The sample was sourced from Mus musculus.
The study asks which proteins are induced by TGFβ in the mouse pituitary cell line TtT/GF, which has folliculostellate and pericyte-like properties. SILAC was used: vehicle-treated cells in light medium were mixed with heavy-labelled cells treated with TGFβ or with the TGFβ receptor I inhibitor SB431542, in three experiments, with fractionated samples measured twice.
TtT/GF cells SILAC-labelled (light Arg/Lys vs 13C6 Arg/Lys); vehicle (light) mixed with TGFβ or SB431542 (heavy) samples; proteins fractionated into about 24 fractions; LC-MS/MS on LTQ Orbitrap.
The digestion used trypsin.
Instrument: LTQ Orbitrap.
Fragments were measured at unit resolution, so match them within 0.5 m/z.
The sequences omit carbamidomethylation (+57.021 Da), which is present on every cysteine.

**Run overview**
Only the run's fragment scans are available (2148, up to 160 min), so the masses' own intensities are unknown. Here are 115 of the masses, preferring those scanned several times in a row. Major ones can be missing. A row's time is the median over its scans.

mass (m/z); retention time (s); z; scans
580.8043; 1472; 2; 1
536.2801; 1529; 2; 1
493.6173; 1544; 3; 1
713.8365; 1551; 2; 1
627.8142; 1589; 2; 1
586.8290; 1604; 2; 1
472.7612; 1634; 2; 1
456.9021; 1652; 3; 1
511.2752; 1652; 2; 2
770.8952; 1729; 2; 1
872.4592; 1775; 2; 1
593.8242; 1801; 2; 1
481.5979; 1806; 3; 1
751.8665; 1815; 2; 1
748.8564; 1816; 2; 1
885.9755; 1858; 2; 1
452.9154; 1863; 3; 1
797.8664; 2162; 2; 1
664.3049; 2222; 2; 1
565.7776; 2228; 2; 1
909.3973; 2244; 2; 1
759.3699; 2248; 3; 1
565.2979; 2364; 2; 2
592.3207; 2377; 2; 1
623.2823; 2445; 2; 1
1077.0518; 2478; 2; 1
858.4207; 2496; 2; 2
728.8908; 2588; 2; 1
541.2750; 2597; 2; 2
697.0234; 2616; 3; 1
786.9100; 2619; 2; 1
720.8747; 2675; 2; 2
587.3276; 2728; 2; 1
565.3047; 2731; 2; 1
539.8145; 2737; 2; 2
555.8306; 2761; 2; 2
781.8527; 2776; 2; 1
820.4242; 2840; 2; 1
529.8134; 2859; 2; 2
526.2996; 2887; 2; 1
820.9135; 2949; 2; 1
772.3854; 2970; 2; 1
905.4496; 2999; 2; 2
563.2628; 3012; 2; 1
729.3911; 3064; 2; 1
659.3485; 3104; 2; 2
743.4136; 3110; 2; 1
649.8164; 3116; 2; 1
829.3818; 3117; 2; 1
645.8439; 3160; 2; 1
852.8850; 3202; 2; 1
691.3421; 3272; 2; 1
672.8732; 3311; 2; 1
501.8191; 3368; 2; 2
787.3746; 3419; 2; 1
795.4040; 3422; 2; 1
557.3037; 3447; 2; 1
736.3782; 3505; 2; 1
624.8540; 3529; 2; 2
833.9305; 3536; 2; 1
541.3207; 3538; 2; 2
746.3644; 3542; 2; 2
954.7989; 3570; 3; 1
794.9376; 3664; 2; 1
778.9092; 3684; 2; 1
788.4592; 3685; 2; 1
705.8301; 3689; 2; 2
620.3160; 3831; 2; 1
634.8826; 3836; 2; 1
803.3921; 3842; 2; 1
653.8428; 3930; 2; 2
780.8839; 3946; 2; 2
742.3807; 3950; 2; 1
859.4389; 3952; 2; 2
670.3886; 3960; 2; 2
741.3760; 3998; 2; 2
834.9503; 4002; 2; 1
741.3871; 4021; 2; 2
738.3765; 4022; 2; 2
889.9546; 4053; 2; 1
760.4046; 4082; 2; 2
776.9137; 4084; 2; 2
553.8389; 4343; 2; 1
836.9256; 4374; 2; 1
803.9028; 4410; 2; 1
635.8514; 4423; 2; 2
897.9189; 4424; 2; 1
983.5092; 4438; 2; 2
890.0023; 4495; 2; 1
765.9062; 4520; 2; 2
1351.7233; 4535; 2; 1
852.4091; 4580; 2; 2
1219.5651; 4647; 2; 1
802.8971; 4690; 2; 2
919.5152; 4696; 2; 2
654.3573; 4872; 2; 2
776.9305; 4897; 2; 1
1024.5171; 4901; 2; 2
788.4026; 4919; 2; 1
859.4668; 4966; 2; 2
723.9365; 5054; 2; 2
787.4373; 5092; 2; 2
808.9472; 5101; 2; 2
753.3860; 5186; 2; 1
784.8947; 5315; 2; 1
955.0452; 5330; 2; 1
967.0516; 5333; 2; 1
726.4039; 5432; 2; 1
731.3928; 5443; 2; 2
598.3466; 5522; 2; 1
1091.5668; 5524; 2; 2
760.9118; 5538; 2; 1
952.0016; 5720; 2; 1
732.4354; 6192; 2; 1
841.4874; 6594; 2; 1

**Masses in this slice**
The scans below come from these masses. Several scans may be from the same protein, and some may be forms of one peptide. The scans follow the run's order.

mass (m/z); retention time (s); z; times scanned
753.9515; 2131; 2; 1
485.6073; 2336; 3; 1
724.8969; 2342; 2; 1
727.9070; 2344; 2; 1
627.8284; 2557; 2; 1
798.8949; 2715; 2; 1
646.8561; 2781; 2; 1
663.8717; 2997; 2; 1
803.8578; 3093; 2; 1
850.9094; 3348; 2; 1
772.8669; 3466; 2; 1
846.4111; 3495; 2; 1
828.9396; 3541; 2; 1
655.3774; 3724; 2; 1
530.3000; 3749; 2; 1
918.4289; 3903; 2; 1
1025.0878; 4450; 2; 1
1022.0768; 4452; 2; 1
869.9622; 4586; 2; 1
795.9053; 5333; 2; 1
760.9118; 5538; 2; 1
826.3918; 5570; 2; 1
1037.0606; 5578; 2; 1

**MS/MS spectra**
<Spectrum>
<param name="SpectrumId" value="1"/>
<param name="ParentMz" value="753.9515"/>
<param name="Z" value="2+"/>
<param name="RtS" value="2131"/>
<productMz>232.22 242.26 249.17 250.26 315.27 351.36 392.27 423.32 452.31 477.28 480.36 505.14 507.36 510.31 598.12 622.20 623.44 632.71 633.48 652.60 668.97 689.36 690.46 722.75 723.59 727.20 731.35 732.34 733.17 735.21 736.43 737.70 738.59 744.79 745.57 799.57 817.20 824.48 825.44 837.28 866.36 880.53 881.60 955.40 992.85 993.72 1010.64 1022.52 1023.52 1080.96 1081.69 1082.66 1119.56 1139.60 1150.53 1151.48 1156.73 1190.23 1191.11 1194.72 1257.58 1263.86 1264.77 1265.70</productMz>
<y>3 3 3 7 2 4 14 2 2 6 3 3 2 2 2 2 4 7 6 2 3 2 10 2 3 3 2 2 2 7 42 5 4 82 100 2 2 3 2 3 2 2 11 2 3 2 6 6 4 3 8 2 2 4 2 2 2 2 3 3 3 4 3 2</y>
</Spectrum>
Putative peptide: QLALAEGK(+6)PIETPK(+6) (99%)
Source protein: Methionine--tRNA ligase, cytoplasmic (Mars1, Q68FL6)
Marked peaks:
250.26	y(2)
351.36	y(3)
690.46	y(6)
824.48	y(7)
881.60	y(8)
1081.69	y(10)
1194.72	y(11)
242.26	b(2)
1156.73	b(11)
232.22	y(2)-H2O
799.57	b(8)-H2O
1139.60	b(11)-NH3
744.79	p-H2O++
1082.66	y(10) isotope

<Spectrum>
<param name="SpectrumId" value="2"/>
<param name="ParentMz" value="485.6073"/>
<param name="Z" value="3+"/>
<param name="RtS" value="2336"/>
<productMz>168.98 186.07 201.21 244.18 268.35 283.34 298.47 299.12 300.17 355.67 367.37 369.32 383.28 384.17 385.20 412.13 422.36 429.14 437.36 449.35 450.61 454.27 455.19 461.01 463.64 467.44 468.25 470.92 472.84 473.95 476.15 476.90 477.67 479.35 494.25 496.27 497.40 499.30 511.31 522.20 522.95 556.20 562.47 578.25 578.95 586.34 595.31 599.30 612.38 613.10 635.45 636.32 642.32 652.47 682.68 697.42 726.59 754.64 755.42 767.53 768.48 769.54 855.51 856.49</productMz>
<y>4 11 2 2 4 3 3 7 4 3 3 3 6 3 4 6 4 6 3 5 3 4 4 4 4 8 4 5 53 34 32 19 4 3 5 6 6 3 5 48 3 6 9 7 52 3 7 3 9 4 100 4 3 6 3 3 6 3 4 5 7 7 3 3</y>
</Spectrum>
Putative peptide: GQLLVSEEPLHAR(+6) (99%)
Source protein: Chondroitin sulfate proteoglycan 4 (Cspg4, Q8VHY0)
Marked peaks:
599.30	y(5)
472.84	y(8)++
522.20	y(9)++
578.95	y(10)++
635.45	y(11)++
186.07	b(2)
299.12	b(3)
412.13	b(4)
511.31	b(5)
856.49	b(8)

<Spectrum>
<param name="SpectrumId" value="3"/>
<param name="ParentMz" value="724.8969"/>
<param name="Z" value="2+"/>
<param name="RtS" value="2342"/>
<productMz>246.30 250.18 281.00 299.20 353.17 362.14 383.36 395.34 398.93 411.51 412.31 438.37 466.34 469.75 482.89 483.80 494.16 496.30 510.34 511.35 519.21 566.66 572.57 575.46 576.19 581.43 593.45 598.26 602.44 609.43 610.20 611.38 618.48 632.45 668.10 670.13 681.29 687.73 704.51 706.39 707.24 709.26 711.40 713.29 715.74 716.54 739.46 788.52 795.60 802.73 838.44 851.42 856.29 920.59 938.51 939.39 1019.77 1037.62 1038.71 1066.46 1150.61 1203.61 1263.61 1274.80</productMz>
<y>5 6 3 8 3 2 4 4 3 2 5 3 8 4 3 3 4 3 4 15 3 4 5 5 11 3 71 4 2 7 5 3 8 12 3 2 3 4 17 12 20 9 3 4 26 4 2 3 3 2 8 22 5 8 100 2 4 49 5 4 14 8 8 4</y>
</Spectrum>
Relative to scan 2, this peptide measures about 6.02 Da lighter. Recurring here: that scan's b(3), b(4) and b(5). Shifted by that mass, divided by the ion's charge: scan 2's y(5) to 593.45, y(11)++ to 632.45.
Putative peptide: GQLLVSEEPLHAR (99%)
Source protein: Chondroitin sulfate proteoglycan 4 (Cspg4, Q8VHY0)
Marked peaks:
246.30	y(2)
383.36	y(3)
496.30	y(4)
593.45	y(5)
851.42	y(7)
938.51	y(8)
1037.62	y(9)
1150.61	y(10)
1263.61	y(11)
632.45	y(11)++
299.20	b(3)
412.31	b(4)
511.35	b(5)
598.26	b(6)
1066.46	b(10)
1203.61	b(11)
1274.80	b(12)
575.46	y(5)-H2O
704.51	y(6)-H2O
920.59	y(8)-H2O
395.34	b(4)-NH3
581.43	b(6)-NH3
709.26	b(7)-H2O
838.44	b(8)-H2O
576.19	y(10)++ or y(5)-NH3
715.74	p-H2O++
939.39	y(8) isotope
1038.71	y(9) isotope

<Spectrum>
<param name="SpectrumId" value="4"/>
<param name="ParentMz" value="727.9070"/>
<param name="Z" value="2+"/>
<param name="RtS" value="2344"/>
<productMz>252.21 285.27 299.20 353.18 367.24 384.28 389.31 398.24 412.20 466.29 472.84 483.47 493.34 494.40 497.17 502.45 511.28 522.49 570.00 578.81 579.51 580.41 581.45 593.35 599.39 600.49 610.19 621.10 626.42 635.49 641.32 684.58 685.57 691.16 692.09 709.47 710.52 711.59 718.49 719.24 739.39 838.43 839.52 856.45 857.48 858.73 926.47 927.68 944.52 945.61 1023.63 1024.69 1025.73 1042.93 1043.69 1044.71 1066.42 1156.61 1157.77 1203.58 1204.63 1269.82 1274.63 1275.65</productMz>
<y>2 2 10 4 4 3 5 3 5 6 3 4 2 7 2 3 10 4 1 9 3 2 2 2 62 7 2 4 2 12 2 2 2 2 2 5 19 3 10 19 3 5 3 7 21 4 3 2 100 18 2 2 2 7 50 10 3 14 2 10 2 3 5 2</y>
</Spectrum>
The same neutral mass as scan 2, in a different charge state and at about the same time. Recurring here: scan 2's b(4), b(5), b(8), y(5), y(8)++, y(9)++, y(10)++ and y(11)++.
Putative peptide: GQLLVSEEPLHAR(+6) (99%)
Source protein: Chondroitin sulfate proteoglycan 4 (Cspg4, Q8VHY0)
Marked peaks:
252.21	y(2)
389.31	y(3)
502.45	y(4)
599.39	y(5)
857.48	y(7)
944.52	y(8)
472.84	y(8)++
1043.69	y(9)
522.49	y(9)++
1156.61	y(10)
578.81	y(10)++
1269.82	y(11)
635.49	y(11)++
299.20	b(3)
412.20	b(4)
511.28	b(5)
856.45	b(8)
1203.58	b(11)
1274.63	b(12)
926.47	y(8)-H2O
493.34	b(5)-H2O
494.40	b(5)-NH3
709.47	b(7)-H2O
838.43	b(8)-H2O
384.28	a(4)
483.47	a(5)
710.52	b(7)-NH3 or y(6)-H2O
719.24	p-H2O++
600.49	y(5) isotope
945.61	y(8) isotope
1044.71	y(9) isotope
1157.77	y(10) isotope
1204.63	b(11) isotope
1275.65	b(12) isotope

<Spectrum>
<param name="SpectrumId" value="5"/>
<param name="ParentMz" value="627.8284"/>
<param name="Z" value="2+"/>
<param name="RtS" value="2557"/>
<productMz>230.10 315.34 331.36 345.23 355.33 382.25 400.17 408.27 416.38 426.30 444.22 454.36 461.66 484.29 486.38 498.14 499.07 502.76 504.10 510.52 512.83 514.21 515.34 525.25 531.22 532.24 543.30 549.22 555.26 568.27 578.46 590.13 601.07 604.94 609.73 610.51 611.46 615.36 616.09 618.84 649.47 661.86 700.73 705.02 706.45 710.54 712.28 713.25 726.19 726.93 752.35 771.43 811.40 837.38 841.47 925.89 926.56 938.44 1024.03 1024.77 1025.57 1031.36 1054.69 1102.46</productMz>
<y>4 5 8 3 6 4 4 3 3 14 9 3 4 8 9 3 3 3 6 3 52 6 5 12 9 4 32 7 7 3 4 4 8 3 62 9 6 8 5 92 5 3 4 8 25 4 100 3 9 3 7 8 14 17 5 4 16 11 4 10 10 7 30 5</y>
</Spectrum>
Putative peptide: VTGADVPMPYAK(+6) (99%)
Source protein: Pyruvate dehydrogenase E1 component subunit beta, mitochondrial (Pdhb, Q9D051)
Marked peaks:
484.29	y(4)
615.36	y(5)
712.28	y(6)
811.40	y(7)
926.56	y(8)
1054.69	y(10)
578.46	y(11)++
444.22	b(5)
543.30	b(6)
771.43	b(8)
1031.36	b(10)
1102.46	b(11)
426.30	b(5)-H2O
525.25	b(6)-H2O
230.10	a(3)
618.84	p-H2O++
713.25	y(6) isotope

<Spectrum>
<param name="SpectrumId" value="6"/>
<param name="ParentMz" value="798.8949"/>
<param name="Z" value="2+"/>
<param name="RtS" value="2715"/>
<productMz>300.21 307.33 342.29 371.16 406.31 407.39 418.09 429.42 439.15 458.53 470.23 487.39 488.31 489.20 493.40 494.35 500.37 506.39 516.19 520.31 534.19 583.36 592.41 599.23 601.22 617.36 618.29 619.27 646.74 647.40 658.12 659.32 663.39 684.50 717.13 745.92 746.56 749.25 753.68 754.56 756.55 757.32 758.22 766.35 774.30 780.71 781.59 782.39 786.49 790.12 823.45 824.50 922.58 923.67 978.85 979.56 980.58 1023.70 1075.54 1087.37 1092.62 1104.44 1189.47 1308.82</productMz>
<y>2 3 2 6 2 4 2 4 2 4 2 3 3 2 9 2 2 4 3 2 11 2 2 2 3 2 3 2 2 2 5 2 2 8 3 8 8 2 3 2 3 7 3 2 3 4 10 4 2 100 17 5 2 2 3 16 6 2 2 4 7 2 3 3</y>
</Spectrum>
Putative peptide: QCSELGVCAVSVGPK(+6) (99%)
Source protein: Nuclear factor NF-kappa-B p100 subunit (Nfkb2, Q9WTK5)
Marked peaks:
307.33	y(3)
406.31	y(4)
493.40	y(5)
592.41	y(6)
663.39	y(7)
823.45	y(8)
922.58	y(9)
979.56	y(10)
1092.62	y(11)
1308.82	y(13)
618.29	b(5)
774.30	b(7)
1104.44	b(10)
1075.54	y(11)-NH3
488.31	b(4)-NH3
601.22	b(5)-NH3
658.12	b(6)-NH3
757.32	b(7)-NH3
1087.37	b(10)-NH3
647.40	a(6)
790.12	p-H2O++
494.35	y(5) isotope
659.32	b(6)-NH3 isotope
758.22	b(7)-NH3 isotope
824.50	y(8) isotope
980.58	y(10) isotope

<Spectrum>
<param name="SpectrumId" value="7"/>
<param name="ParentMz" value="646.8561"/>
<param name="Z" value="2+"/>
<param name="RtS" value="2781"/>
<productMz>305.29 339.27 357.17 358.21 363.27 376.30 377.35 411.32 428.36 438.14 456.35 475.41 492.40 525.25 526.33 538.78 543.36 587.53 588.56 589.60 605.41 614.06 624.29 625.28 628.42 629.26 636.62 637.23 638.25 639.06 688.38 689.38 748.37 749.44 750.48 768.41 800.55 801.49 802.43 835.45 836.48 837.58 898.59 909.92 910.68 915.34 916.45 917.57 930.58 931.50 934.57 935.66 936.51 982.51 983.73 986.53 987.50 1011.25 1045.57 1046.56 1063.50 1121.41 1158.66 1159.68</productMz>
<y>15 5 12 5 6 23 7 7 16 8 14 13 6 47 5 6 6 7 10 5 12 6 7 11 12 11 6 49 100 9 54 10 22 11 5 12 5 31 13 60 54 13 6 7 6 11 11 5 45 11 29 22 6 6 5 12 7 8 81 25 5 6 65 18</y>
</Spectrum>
Putative peptide: K(+6)LDELYGTWR(+6) (99%)
Source protein: Large ribosomal subunit protein uL4 (Rpl4, Q9D8E6)
Marked peaks:
525.25	y(4)
688.38	y(5)
801.49	y(6)
930.58	y(7)
1045.57	y(8)
1158.66	y(9)
363.27	b(3)
492.40	b(4)
605.41	b(5)
768.41	b(6)
475.41	b(4)-NH3
587.53	b(5)-H2O
898.59	a(8)
638.25	p-H2O++
526.33	y(4) isotope
689.38	y(5) isotope
802.43	y(6) isotope
931.50	y(7) isotope
1046.56	y(8) isotope
1159.68	y(9) isotope

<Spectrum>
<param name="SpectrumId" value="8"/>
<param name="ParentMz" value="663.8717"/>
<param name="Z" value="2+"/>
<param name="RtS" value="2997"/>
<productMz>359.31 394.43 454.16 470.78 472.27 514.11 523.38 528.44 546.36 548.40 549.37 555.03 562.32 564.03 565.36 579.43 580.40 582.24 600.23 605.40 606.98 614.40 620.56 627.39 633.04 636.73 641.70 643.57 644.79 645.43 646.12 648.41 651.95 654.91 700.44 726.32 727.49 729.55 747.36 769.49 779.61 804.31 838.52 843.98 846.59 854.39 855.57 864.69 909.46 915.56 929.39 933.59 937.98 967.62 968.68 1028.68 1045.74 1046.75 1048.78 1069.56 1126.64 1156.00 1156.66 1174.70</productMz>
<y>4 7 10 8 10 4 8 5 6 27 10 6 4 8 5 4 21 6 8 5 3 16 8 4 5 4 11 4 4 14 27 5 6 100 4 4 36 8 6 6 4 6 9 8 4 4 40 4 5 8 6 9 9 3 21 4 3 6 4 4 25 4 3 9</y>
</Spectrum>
Putative peptide: VTGTLQFGELQK(+6) (99%)
Source protein: Chondroitin sulfate proteoglycan 4 (Cspg4, Q8VHY0)
Marked peaks:
394.43	y(3)
523.38	y(4)
580.40	y(5)
727.49	y(6)
855.57	y(7)
968.68	y(8)
1126.64	y(10)
614.40	y(11)++
359.31	b(4)
472.27	b(5)
933.59	b(9)
1046.75	b(10)
1174.70	b(11)
562.32	y(5)-H2O
838.52	y(7)-NH3
729.55	b(7)-H2O
915.56	b(9)-H2O
1028.68	b(10)-H2O
1156.66	b(11)-H2O
654.91	p-H2O++

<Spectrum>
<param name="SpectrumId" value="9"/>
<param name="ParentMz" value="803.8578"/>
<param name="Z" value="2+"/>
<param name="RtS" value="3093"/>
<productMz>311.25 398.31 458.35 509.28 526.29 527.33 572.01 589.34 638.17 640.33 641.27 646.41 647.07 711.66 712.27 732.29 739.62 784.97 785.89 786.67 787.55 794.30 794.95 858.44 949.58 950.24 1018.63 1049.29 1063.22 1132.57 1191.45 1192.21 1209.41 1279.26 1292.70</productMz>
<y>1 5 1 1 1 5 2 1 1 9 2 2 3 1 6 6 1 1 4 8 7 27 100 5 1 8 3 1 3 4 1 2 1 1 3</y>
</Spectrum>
Putative peptide: QWCNCAFLESSAK(+6) (99%)
Source protein: Ras-related protein Rap-1A (Rap1a, P62835)
Marked peaks:
311.25	y(3)
398.31	y(4)
527.33	y(5)
640.33	y(6)
858.44	y(8)
1018.63	y(9)
1132.57	y(10)
1292.70	y(11)
647.07	y(11)++
732.29	b(5)-NH3
950.24	b(7)-NH3
794.95	p-H2O++
641.27	y(6) isotope

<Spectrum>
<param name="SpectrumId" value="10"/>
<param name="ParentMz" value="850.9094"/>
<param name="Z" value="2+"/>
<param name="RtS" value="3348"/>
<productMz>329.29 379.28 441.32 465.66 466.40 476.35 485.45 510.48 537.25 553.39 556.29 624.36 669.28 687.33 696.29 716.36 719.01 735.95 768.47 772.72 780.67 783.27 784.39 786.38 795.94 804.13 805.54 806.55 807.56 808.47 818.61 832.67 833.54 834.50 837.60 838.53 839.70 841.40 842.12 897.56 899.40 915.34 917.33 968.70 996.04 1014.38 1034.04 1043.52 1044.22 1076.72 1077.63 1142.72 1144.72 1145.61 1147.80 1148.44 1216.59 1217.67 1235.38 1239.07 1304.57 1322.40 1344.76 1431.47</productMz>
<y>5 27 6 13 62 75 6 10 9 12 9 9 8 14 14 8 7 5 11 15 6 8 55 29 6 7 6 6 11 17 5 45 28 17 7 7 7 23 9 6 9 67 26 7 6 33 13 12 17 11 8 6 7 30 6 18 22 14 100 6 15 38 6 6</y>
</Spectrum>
Putative peptide: GVLSQAMVMCASSPEK(+6) (99%)
Source protein: Aminoacyl tRNA synthase complex-interacting multifunctional protein 1 (Aimp1, P31230)
Marked peaks:
379.28	y(3)
466.40	y(4)
553.39	y(5)
624.36	y(6)
784.39	y(7)
915.34	y(8)
1014.38	y(9)
1145.61	y(10)
1216.59	y(11)
1344.76	y(12)
1431.47	y(13)
716.36	y(13)++
772.72	y(14)++
485.45	b(5)
556.29	b(6)
687.33	b(7)
786.38	b(8)
917.33	b(9)
1148.44	b(11)
1235.38	b(12)
1322.40	b(13)
669.28	b(7)-H2O
768.47	b(8)-H2O
899.40	b(9)-H2O
1304.57	b(13)-H2O
329.29	a(4)
842.12	p-H2O++
1217.67	y(11) isotope

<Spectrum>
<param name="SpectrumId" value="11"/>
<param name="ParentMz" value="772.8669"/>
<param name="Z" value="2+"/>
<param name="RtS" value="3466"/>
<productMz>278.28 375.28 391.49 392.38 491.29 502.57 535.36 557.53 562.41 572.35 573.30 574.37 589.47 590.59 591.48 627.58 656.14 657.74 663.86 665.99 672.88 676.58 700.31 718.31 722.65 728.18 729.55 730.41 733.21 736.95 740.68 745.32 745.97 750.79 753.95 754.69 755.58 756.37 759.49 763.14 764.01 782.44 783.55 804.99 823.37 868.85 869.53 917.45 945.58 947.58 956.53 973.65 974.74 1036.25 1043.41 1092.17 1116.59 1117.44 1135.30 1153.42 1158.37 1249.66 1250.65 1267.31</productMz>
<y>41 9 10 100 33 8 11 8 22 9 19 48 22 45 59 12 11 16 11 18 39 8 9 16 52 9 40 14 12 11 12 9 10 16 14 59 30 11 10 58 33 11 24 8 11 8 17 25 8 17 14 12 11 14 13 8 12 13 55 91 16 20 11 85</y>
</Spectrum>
Putative peptide: VTWDSSFCAVNPR(+6) (99%)
Source protein: Coronin-1C (Coro1c, Q9WUM4)
Marked peaks:
278.28	y(2)
392.38	y(3)
491.29	y(4)
562.41	y(5)
722.65	y(6)
869.53	y(7)
956.53	y(8)
1043.41	y(9)
1158.37	y(10)
672.88	y(11)++
589.47	b(5)
823.37	b(7)
1153.42	b(10)
375.28	y(3)-NH3
1249.66	b(11)-H2O
1250.65	b(11)-H2O isotope

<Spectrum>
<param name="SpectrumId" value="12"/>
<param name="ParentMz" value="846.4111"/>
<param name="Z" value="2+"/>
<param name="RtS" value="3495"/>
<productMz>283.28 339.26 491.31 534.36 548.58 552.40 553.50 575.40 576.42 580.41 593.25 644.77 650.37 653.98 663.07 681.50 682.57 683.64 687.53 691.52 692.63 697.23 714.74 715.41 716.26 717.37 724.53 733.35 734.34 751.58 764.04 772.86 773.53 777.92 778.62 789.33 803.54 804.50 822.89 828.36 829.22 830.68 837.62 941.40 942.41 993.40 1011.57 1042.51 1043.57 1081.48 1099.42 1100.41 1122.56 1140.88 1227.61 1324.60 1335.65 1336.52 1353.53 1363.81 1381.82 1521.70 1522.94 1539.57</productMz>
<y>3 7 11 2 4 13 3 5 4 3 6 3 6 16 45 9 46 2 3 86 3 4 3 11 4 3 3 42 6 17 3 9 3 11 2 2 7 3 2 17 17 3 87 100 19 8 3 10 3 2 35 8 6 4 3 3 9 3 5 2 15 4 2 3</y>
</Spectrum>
Putative peptide: FYGPQGTPYEGGVWK(+6) (99%)
Source protein: Ubiquitin-conjugating enzyme E2 H (Ube2h, P62257)
Marked peaks:
339.26	y(2)
552.40	y(5)
681.50	y(6)
941.40	y(8)
1042.51	y(9)
1099.42	y(10)
1227.61	y(11)
1324.60	y(12)
663.07	y(12)++
1381.82	y(13)
691.52	y(13)++
772.86	y(14)++
593.25	b(5)
650.37	b(6)
751.58	b(7)
1011.57	b(9)
1353.53	b(13)
1539.57	b(14)
534.36	y(5)-H2O
1081.48	y(10)-H2O
653.98	y(12)-H2O++
1363.81	y(13)-H2O
682.57	y(13)-H2O++
575.40	b(5)-H2O
733.35	b(7)-H2O
993.40	b(9)-H2O
1122.56	b(10)-H2O
1335.65	b(13)-H2O
1521.70	b(14)-H2O
283.28	a(2)
837.62	p-H2O++
553.50	y(5) isotope
942.41	y(8) isotope
1043.57	y(9) isotope
1100.41	y(10) isotope

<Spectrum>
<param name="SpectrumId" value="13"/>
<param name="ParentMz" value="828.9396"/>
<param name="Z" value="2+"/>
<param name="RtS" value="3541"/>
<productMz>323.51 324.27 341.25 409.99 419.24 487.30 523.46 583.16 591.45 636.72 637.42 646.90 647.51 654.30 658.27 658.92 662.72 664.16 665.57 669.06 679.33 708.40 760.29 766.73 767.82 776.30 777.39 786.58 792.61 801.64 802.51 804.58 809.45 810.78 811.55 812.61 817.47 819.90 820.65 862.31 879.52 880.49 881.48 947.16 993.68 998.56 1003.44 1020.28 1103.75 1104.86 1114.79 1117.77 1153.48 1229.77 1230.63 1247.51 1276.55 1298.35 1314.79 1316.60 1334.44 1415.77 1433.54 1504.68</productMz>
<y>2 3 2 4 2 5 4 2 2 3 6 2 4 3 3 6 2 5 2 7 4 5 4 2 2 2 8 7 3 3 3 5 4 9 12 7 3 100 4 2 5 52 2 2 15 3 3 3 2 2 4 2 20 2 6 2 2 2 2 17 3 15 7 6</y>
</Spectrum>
Putative peptide: QIVYCIGGENLSVAK(+6) (99%)
Source protein: 26S proteasome non-ATPase regulatory subunit 5 (Psmd5, Q8BJY1)
Marked peaks:
523.46	y(5)
637.42	y(6)
880.49	y(9)
993.68	y(10)
1153.48	y(11)
1316.60	y(12)
658.92	y(12)++
1415.77	y(13)
708.40	y(13)++
341.25	b(3)
664.16	b(5)
777.39	b(6)
1020.28	b(9)
1247.51	b(11)
1334.44	b(12)
1433.54	b(13)
1504.68	b(14)
862.31	y(9)-H2O
324.27	b(3)-NH3
487.30	b(4)-NH3
760.29	b(6)-NH3
817.47	b(7)-NH3
1003.44	b(9)-NH3
1230.63	b(11)-NH3
819.90	p-H2O++
881.48	y(9) isotope

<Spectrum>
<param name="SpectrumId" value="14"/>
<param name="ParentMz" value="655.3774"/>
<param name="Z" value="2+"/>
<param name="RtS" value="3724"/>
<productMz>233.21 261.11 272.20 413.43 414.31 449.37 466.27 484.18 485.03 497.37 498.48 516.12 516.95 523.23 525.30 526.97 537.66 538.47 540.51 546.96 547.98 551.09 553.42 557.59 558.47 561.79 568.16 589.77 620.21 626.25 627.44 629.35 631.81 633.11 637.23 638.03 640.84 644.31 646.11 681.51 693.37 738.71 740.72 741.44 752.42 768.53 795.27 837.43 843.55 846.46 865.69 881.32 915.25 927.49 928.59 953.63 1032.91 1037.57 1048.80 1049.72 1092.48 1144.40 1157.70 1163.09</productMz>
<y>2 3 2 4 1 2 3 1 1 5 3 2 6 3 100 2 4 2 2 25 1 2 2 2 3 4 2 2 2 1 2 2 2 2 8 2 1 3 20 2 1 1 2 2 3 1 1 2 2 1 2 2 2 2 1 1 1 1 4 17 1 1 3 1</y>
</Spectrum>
Putative peptide: FLPSLAQSALEK(+6) (99%)
Source protein: von Willebrand factor A domain-containing protein 8 (Vwa8, Q8CC88)
Marked peaks:
466.27	y(4)
553.42	y(5)
681.51	y(6)
752.42	y(7)
1049.72	y(10)
525.30	y(10)++
261.11	b(2)
558.47	b(5)
629.35	b(6)
1157.70	b(11)
646.11	p-H2O++

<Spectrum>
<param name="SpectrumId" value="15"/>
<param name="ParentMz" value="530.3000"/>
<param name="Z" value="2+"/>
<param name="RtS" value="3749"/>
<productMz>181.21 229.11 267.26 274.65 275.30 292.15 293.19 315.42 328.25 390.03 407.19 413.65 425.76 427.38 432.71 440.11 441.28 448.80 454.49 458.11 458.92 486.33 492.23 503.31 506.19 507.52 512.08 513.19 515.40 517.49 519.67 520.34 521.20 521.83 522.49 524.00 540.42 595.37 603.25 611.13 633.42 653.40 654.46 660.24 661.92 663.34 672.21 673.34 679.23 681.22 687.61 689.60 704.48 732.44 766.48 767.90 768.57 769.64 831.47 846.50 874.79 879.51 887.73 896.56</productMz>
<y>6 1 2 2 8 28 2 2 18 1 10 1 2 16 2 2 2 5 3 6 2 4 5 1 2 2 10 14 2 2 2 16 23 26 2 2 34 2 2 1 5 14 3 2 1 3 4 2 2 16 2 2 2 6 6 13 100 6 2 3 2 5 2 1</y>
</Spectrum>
Putative peptide: YQDILVFR(+6) (99%)
Source protein: Spermidine synthase (Srm, Q64674)
Marked peaks:
181.21	y(1)
328.25	y(2)
427.38	y(3)
540.42	y(4)
653.40	y(5)
768.57	y(6)
448.80	y(7)++
292.15	b(2)
407.19	b(3)
520.34	b(4)
633.42	b(5)
732.44	b(6)
275.30	b(2)-NH3
521.20	p-H2O++
654.46	y(5) isotope
769.64	y(6) isotope

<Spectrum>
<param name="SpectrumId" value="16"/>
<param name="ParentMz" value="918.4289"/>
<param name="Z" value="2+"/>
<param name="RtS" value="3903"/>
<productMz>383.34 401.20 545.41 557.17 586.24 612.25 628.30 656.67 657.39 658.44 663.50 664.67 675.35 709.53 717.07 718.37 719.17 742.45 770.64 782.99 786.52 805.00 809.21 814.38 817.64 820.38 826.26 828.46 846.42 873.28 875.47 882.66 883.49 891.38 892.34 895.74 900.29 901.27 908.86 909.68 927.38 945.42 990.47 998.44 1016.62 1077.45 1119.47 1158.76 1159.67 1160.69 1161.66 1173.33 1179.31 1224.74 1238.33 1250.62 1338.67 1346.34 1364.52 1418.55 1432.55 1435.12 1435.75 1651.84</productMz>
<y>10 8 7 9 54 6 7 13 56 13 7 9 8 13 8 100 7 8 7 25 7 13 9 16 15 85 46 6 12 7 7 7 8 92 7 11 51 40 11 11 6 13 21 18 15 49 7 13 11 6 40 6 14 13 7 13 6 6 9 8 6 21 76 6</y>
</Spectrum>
Putative peptide: AISEPNFSVAYANMCR(+6) (99%)
Source protein: Eukaryotic translation initiation factor 4 gamma 1 (Eif4g1, Q6NZJ6)
Marked peaks:
586.24	y(4)
657.39	y(5)
820.38	y(6)
891.38	y(7)
990.47	y(8)
1077.45	y(9)
1224.74	y(10)
1338.67	y(11)
1435.75	y(12)
718.37	y(12)++
782.99	y(13)++
1651.84	y(14)
826.26	y(14)++
401.20	b(4)
612.25	b(6)
846.42	b(8)
945.42	b(9)
1016.62	b(10)
1250.62	b(12)
1364.52	b(13)
873.28	y(7)-H2O
1418.55	y(12)-NH3
709.53	y(12)-H2O++
383.34	b(4)-H2O
742.45	b(7)-NH3
828.46	b(8)-H2O
927.38	b(9)-H2O
998.44	b(10)-H2O
1161.66	b(11)-H2O
658.44	y(5) isotope
892.34	y(7) isotope

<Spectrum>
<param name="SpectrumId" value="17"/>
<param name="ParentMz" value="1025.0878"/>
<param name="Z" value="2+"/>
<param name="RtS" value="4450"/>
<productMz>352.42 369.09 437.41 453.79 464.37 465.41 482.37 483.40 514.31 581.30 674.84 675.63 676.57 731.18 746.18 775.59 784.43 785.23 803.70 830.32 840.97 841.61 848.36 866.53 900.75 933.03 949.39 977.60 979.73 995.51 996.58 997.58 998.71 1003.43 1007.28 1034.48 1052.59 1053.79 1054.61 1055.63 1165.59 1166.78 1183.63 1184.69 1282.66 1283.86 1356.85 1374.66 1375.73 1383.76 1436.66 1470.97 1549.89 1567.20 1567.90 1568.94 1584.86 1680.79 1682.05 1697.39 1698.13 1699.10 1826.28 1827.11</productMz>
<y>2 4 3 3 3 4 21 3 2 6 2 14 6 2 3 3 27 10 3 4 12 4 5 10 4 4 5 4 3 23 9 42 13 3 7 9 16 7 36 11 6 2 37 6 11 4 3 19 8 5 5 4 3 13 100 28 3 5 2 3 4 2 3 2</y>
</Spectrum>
Putative peptide: SPALLPSTVEGPPGAPLLQAK(+6) (99%)
Source protein: 182 kDa tankyrase-1-binding protein (Tnks1bp1, P58871)
Marked peaks:
352.42	y(3)
465.41	y(4)
675.63	y(6)
803.70	y(8)
900.75	y(9)
997.58	y(10)
1054.61	y(11)
1183.63	y(12)
1282.66	y(13)
1383.76	y(14)
1470.97	y(15)
1567.90	y(16)
784.43	y(16)++
1680.79	y(17)
840.97	y(17)++
933.03	y(19)++
369.09	b(4)
482.37	b(5)
866.53	b(9)
995.51	b(10)
1052.59	b(11)
1374.66	b(15)
1584.86	b(17)
1698.13	b(18)
1165.59	y(12)-H2O
1549.89	y(16)-H2O
464.37	b(5)-H2O
848.36	b(9)-H2O
977.60	b(10)-H2O
1034.48	b(11)-H2O
1356.85	b(15)-H2O
483.40	b(5) isotope
676.57	y(6) isotope
996.58	b(10) isotope
998.71	y(10) isotope
1055.63	y(11) isotope
1166.78	y(12)-H2O isotope
1184.69	y(12) isotope
1283.86	y(13) isotope
1375.73	b(15) isotope
1568.94	y(16) isotope
1699.10	b(18) isotope

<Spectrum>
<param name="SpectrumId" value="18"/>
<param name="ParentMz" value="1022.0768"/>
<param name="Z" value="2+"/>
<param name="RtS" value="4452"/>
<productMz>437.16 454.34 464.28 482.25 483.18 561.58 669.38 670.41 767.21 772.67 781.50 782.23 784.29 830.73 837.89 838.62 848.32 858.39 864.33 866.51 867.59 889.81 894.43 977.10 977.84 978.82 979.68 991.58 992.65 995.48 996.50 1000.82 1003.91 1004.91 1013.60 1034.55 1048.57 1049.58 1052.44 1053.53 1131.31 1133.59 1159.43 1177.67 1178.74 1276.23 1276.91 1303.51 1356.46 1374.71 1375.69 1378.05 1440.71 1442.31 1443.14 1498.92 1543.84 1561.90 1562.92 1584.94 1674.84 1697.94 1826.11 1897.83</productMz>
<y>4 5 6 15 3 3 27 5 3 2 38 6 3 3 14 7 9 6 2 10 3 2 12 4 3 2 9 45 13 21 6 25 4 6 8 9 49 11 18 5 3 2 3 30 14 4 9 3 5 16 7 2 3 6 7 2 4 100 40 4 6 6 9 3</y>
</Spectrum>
Relative to scan 17, the neutral mass is about 6.02 Da lighter. Shared peaks include that scan's b(5), b(9), b(10), b(11), b(15), b(17) and b(18). Shifted by that mass: scan 17's y(6) to 669.38, y(10) to 991.58, y(11) to 1048.57, y(12) to 1177.67, y(16) to 1561.90.
Putative peptide: SPALLPSTVEGPPGAPLLQAK (99%)
Source protein: 182 kDa tankyrase-1-binding protein (Tnks1bp1, P58871)
Marked peaks:
669.38	y(6)
991.58	y(10)
1048.57	y(11)
1177.67	y(12)
1561.90	y(16)
781.50	y(16)++
1674.84	y(17)
837.89	y(17)++
482.25	b(5)
866.51	b(9)
995.48	b(10)
1052.44	b(11)
1374.71	b(15)
1584.94	b(17)
1697.94	b(18)
1826.11	b(19)
1543.84	y(16)-H2O
464.28	b(5)-H2O
1034.55	b(11)-H2O
454.34	a(5)
894.43	y(9) or y(18)++
483.18	b(5) isotope
670.41	y(6) isotope
867.59	b(9) isotope
992.65	y(10) isotope
996.50	b(10) isotope
1049.58	y(11) isotope
1053.53	b(11) isotope
1178.74	y(12) isotope
1375.69	b(15) isotope
1562.92	y(16) isotope

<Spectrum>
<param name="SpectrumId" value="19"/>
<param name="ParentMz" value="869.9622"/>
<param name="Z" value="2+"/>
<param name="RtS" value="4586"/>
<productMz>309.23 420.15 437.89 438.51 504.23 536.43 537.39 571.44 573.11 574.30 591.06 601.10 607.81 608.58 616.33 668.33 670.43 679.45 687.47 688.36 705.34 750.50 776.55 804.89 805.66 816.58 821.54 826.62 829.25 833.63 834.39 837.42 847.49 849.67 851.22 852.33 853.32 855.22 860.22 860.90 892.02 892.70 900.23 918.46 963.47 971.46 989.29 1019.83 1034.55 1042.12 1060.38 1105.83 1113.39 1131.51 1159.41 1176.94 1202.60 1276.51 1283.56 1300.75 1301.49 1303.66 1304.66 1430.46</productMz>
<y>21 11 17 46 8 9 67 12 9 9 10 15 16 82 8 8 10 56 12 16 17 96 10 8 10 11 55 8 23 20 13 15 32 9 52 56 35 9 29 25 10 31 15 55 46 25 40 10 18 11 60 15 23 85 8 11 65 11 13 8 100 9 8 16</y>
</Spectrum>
Putative peptide: YGLSAAAAAAAAAAAVEQR(+6) (99%)
Source protein: Probable E3 ubiquitin-protein ligase IRF2BPL (Irf2bpl, Q8K3X4)
Marked peaks:
309.23	y(2)
438.51	y(3)
537.39	y(4)
608.58	y(5)
679.45	y(6)
750.50	y(7)
821.54	y(8)
892.70	y(9)
963.47	y(10)
1034.55	y(11)
1105.83	y(12)
705.34	b(8)
776.55	b(9)
847.49	b(10)
918.46	b(11)
1060.38	b(13)
1131.51	b(14)
1202.60	b(15)
1301.49	b(16)
1300.75	y(15)-H2O
616.33	b(7)-H2O
687.47	b(8)-H2O
971.46	b(12)-H2O
860.90	p-H2O++

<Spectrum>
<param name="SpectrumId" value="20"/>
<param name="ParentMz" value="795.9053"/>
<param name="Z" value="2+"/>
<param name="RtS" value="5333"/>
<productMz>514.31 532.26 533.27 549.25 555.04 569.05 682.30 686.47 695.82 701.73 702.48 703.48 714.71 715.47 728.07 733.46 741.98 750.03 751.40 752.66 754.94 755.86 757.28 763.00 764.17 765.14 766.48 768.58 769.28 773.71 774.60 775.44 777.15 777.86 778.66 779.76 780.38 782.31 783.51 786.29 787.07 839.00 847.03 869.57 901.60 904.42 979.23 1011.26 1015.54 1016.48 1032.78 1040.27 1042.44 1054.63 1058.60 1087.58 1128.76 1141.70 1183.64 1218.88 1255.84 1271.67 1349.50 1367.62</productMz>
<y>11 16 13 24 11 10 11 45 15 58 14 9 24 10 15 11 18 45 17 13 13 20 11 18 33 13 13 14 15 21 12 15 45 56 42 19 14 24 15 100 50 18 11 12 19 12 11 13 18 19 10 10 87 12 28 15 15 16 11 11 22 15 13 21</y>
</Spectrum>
Putative peptide: TSM(ox)NVNEIFMAIAK(+6) (98%)
Source protein: Ras-related protein Rab-5A (Rab5a, Q9CQD1)
Marked peaks:
686.47	y(6)
1042.44	y(9)
1141.70	y(10)
1255.84	y(11)
701.73	y(12)++
549.25	b(5)
1183.64	b(10)
1367.62	b(12)
532.26	b(5)-NH3

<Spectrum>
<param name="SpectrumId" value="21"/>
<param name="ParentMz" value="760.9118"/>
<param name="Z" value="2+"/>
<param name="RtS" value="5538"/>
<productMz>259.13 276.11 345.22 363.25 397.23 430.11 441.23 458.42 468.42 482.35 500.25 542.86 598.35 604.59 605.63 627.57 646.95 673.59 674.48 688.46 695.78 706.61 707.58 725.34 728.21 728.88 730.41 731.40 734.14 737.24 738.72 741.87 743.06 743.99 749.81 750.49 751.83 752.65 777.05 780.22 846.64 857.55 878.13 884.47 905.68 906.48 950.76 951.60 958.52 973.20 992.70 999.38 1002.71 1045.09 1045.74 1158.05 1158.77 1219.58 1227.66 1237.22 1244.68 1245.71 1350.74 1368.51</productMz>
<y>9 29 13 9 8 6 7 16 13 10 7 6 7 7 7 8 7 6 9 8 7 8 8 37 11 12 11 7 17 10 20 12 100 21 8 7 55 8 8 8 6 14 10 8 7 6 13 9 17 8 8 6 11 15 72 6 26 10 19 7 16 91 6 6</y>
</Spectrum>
Putative peptide: FQSISTEFLALMK(+6) (99%)
Source protein: Cytoplasmic dynein 1 heavy chain 1 (Dync1h1, Q9JHU4)
Marked peaks:
397.23	y(3)
468.42	y(4)
857.55	y(7)
958.52	y(8)
1045.74	y(9)
1158.77	y(10)
1245.71	y(11)
276.11	b(2)
363.25	b(3)
1227.66	y(11)-H2O
259.13	b(2)-NH3
345.22	b(3)-H2O
458.42	b(4)-H2O
1219.58	b(11)-H2O
1350.74	b(12)-H2O
751.83	p-H2O++

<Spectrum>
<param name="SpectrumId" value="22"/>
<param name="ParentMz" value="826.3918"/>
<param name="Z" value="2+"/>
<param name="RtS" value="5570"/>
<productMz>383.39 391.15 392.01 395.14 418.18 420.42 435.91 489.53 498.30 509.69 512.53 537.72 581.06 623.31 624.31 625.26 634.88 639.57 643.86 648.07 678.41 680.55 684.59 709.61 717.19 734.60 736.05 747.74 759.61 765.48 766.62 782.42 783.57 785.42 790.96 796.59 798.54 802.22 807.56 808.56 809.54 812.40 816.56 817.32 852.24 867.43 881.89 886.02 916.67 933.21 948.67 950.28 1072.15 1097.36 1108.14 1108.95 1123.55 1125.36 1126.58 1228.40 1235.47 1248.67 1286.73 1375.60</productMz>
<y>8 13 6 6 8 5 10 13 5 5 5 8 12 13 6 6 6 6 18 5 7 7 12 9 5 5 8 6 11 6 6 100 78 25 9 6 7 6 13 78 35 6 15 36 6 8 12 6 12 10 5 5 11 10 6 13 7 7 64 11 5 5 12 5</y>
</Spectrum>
Putative peptide: AYMCPLMTFIEGGR(+6) (99%)
Source protein: SEC24 homolog C, COPII coat complex component (Sec24c, G3X972)
Marked peaks:
684.59	y(6)
785.42	y(7)
916.67	y(8)
1126.58	y(10)
1286.73	y(11)
643.86	y(11)++
709.61	y(12)++
790.96	y(13)++
623.31	b(5)
867.43	b(7)
1228.40	b(10)
498.30	a(4)
817.32	p-H2O++
624.31	b(5) isotope

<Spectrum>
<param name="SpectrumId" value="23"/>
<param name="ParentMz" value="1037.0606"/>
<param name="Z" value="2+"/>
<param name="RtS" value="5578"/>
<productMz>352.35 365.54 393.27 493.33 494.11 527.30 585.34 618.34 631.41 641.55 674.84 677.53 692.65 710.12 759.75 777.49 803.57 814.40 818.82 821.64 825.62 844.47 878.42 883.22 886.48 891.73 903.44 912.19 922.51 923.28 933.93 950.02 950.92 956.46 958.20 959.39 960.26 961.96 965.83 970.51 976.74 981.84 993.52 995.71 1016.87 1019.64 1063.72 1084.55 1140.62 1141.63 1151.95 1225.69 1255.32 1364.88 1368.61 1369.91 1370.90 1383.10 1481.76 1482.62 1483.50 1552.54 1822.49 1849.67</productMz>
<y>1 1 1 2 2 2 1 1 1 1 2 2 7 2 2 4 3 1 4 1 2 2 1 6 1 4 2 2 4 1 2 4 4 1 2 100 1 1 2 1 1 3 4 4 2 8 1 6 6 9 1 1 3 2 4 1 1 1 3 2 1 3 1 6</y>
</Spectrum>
Putative peptide: GVPPAVALLDFATEPYHAAK(+6) (99%)
Source protein: Chondroitin sulfate proteoglycan 4 (Cspg4, Q8VHY0)
Marked peaks:
922.51	y(8)
993.52	y(9)
1140.62	y(10)
1368.61	y(12)
1481.76	y(13)
959.39	y(18)++
803.57	y(7)-H2O
950.02	y(18)-H2O++
1482.62	y(13) isotope

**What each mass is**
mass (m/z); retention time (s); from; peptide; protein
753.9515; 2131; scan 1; QLALAEGK(+6)PIETPK(+6); Mars1
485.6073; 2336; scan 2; GQLLVSEEPLHAR(+6); Cspg4
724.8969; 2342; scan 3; GQLLVSEEPLHAR; Cspg4
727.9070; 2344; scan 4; GQLLVSEEPLHAR(+6); Cspg4
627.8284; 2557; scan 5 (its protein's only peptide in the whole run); VTGADVPMPYAK(+6); Pdhb (rests on one peptide)
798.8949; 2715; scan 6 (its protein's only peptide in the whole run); QCSELGVCAVSVGPK(+6); Nfkb2 (rests on one peptide)
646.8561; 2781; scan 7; K(+6)LDELYGTWR(+6); Rpl4
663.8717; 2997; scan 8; VTGTLQFGELQK(+6); Cspg4
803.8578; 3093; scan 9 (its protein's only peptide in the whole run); QWCNCAFLESSAK(+6); Rap1a (rests on one peptide)
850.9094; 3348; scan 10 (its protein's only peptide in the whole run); GVLSQAMVMCASSPEK(+6); Aimp1 (rests on one peptide)
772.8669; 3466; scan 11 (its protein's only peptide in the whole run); VTWDSSFCAVNPR(+6); Coro1c (rests on one peptide)
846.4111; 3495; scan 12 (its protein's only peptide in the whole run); FYGPQGTPYEGGVWK(+6); Ube2h (rests on one peptide)
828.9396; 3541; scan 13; QIVYCIGGENLSVAK(+6); Psmd5
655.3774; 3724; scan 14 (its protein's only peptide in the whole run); FLPSLAQSALEK(+6); Vwa8 (rests on one peptide)
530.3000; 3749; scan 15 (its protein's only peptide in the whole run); YQDILVFR(+6); Srm (rests on one peptide)
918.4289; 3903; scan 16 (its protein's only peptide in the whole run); AISEPNFSVAYANMCR(+6); Eif4g1 (rests on one peptide)
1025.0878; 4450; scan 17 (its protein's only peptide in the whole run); SPALLPSTVEGPPGAPLLQAK(+6); Tnks1bp1 (rests on one peptide)
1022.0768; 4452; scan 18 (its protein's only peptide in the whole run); SPALLPSTVEGPPGAPLLQAK; Tnks1bp1 (rests on one peptide)
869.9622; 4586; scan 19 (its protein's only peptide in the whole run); YGLSAAAAAAAAAAAVEQR(+6); Irf2bpl (rests on one peptide)
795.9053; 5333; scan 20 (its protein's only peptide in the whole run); TSM(ox)NVNEIFMAIAK(+6); Rab5a (rests on one peptide)
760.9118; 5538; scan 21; FQSISTEFLALMK(+6); Dync1h1
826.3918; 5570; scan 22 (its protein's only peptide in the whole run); AYMCPLMTFIEGGR(+6); Sec24c (rests on one peptide)
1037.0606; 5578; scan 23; GVPPAVALLDFATEPYHAAK(+6); Cspg4

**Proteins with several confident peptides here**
- Scans 2, 3, 4, 8 and 23: 3 peptides of Chondroitin sulfate proteoglycan 4 (Cspg4, Q8VHY0). These scans cover residues 704-715, 1763-1775 and 2155-2174 of its 2327 residues.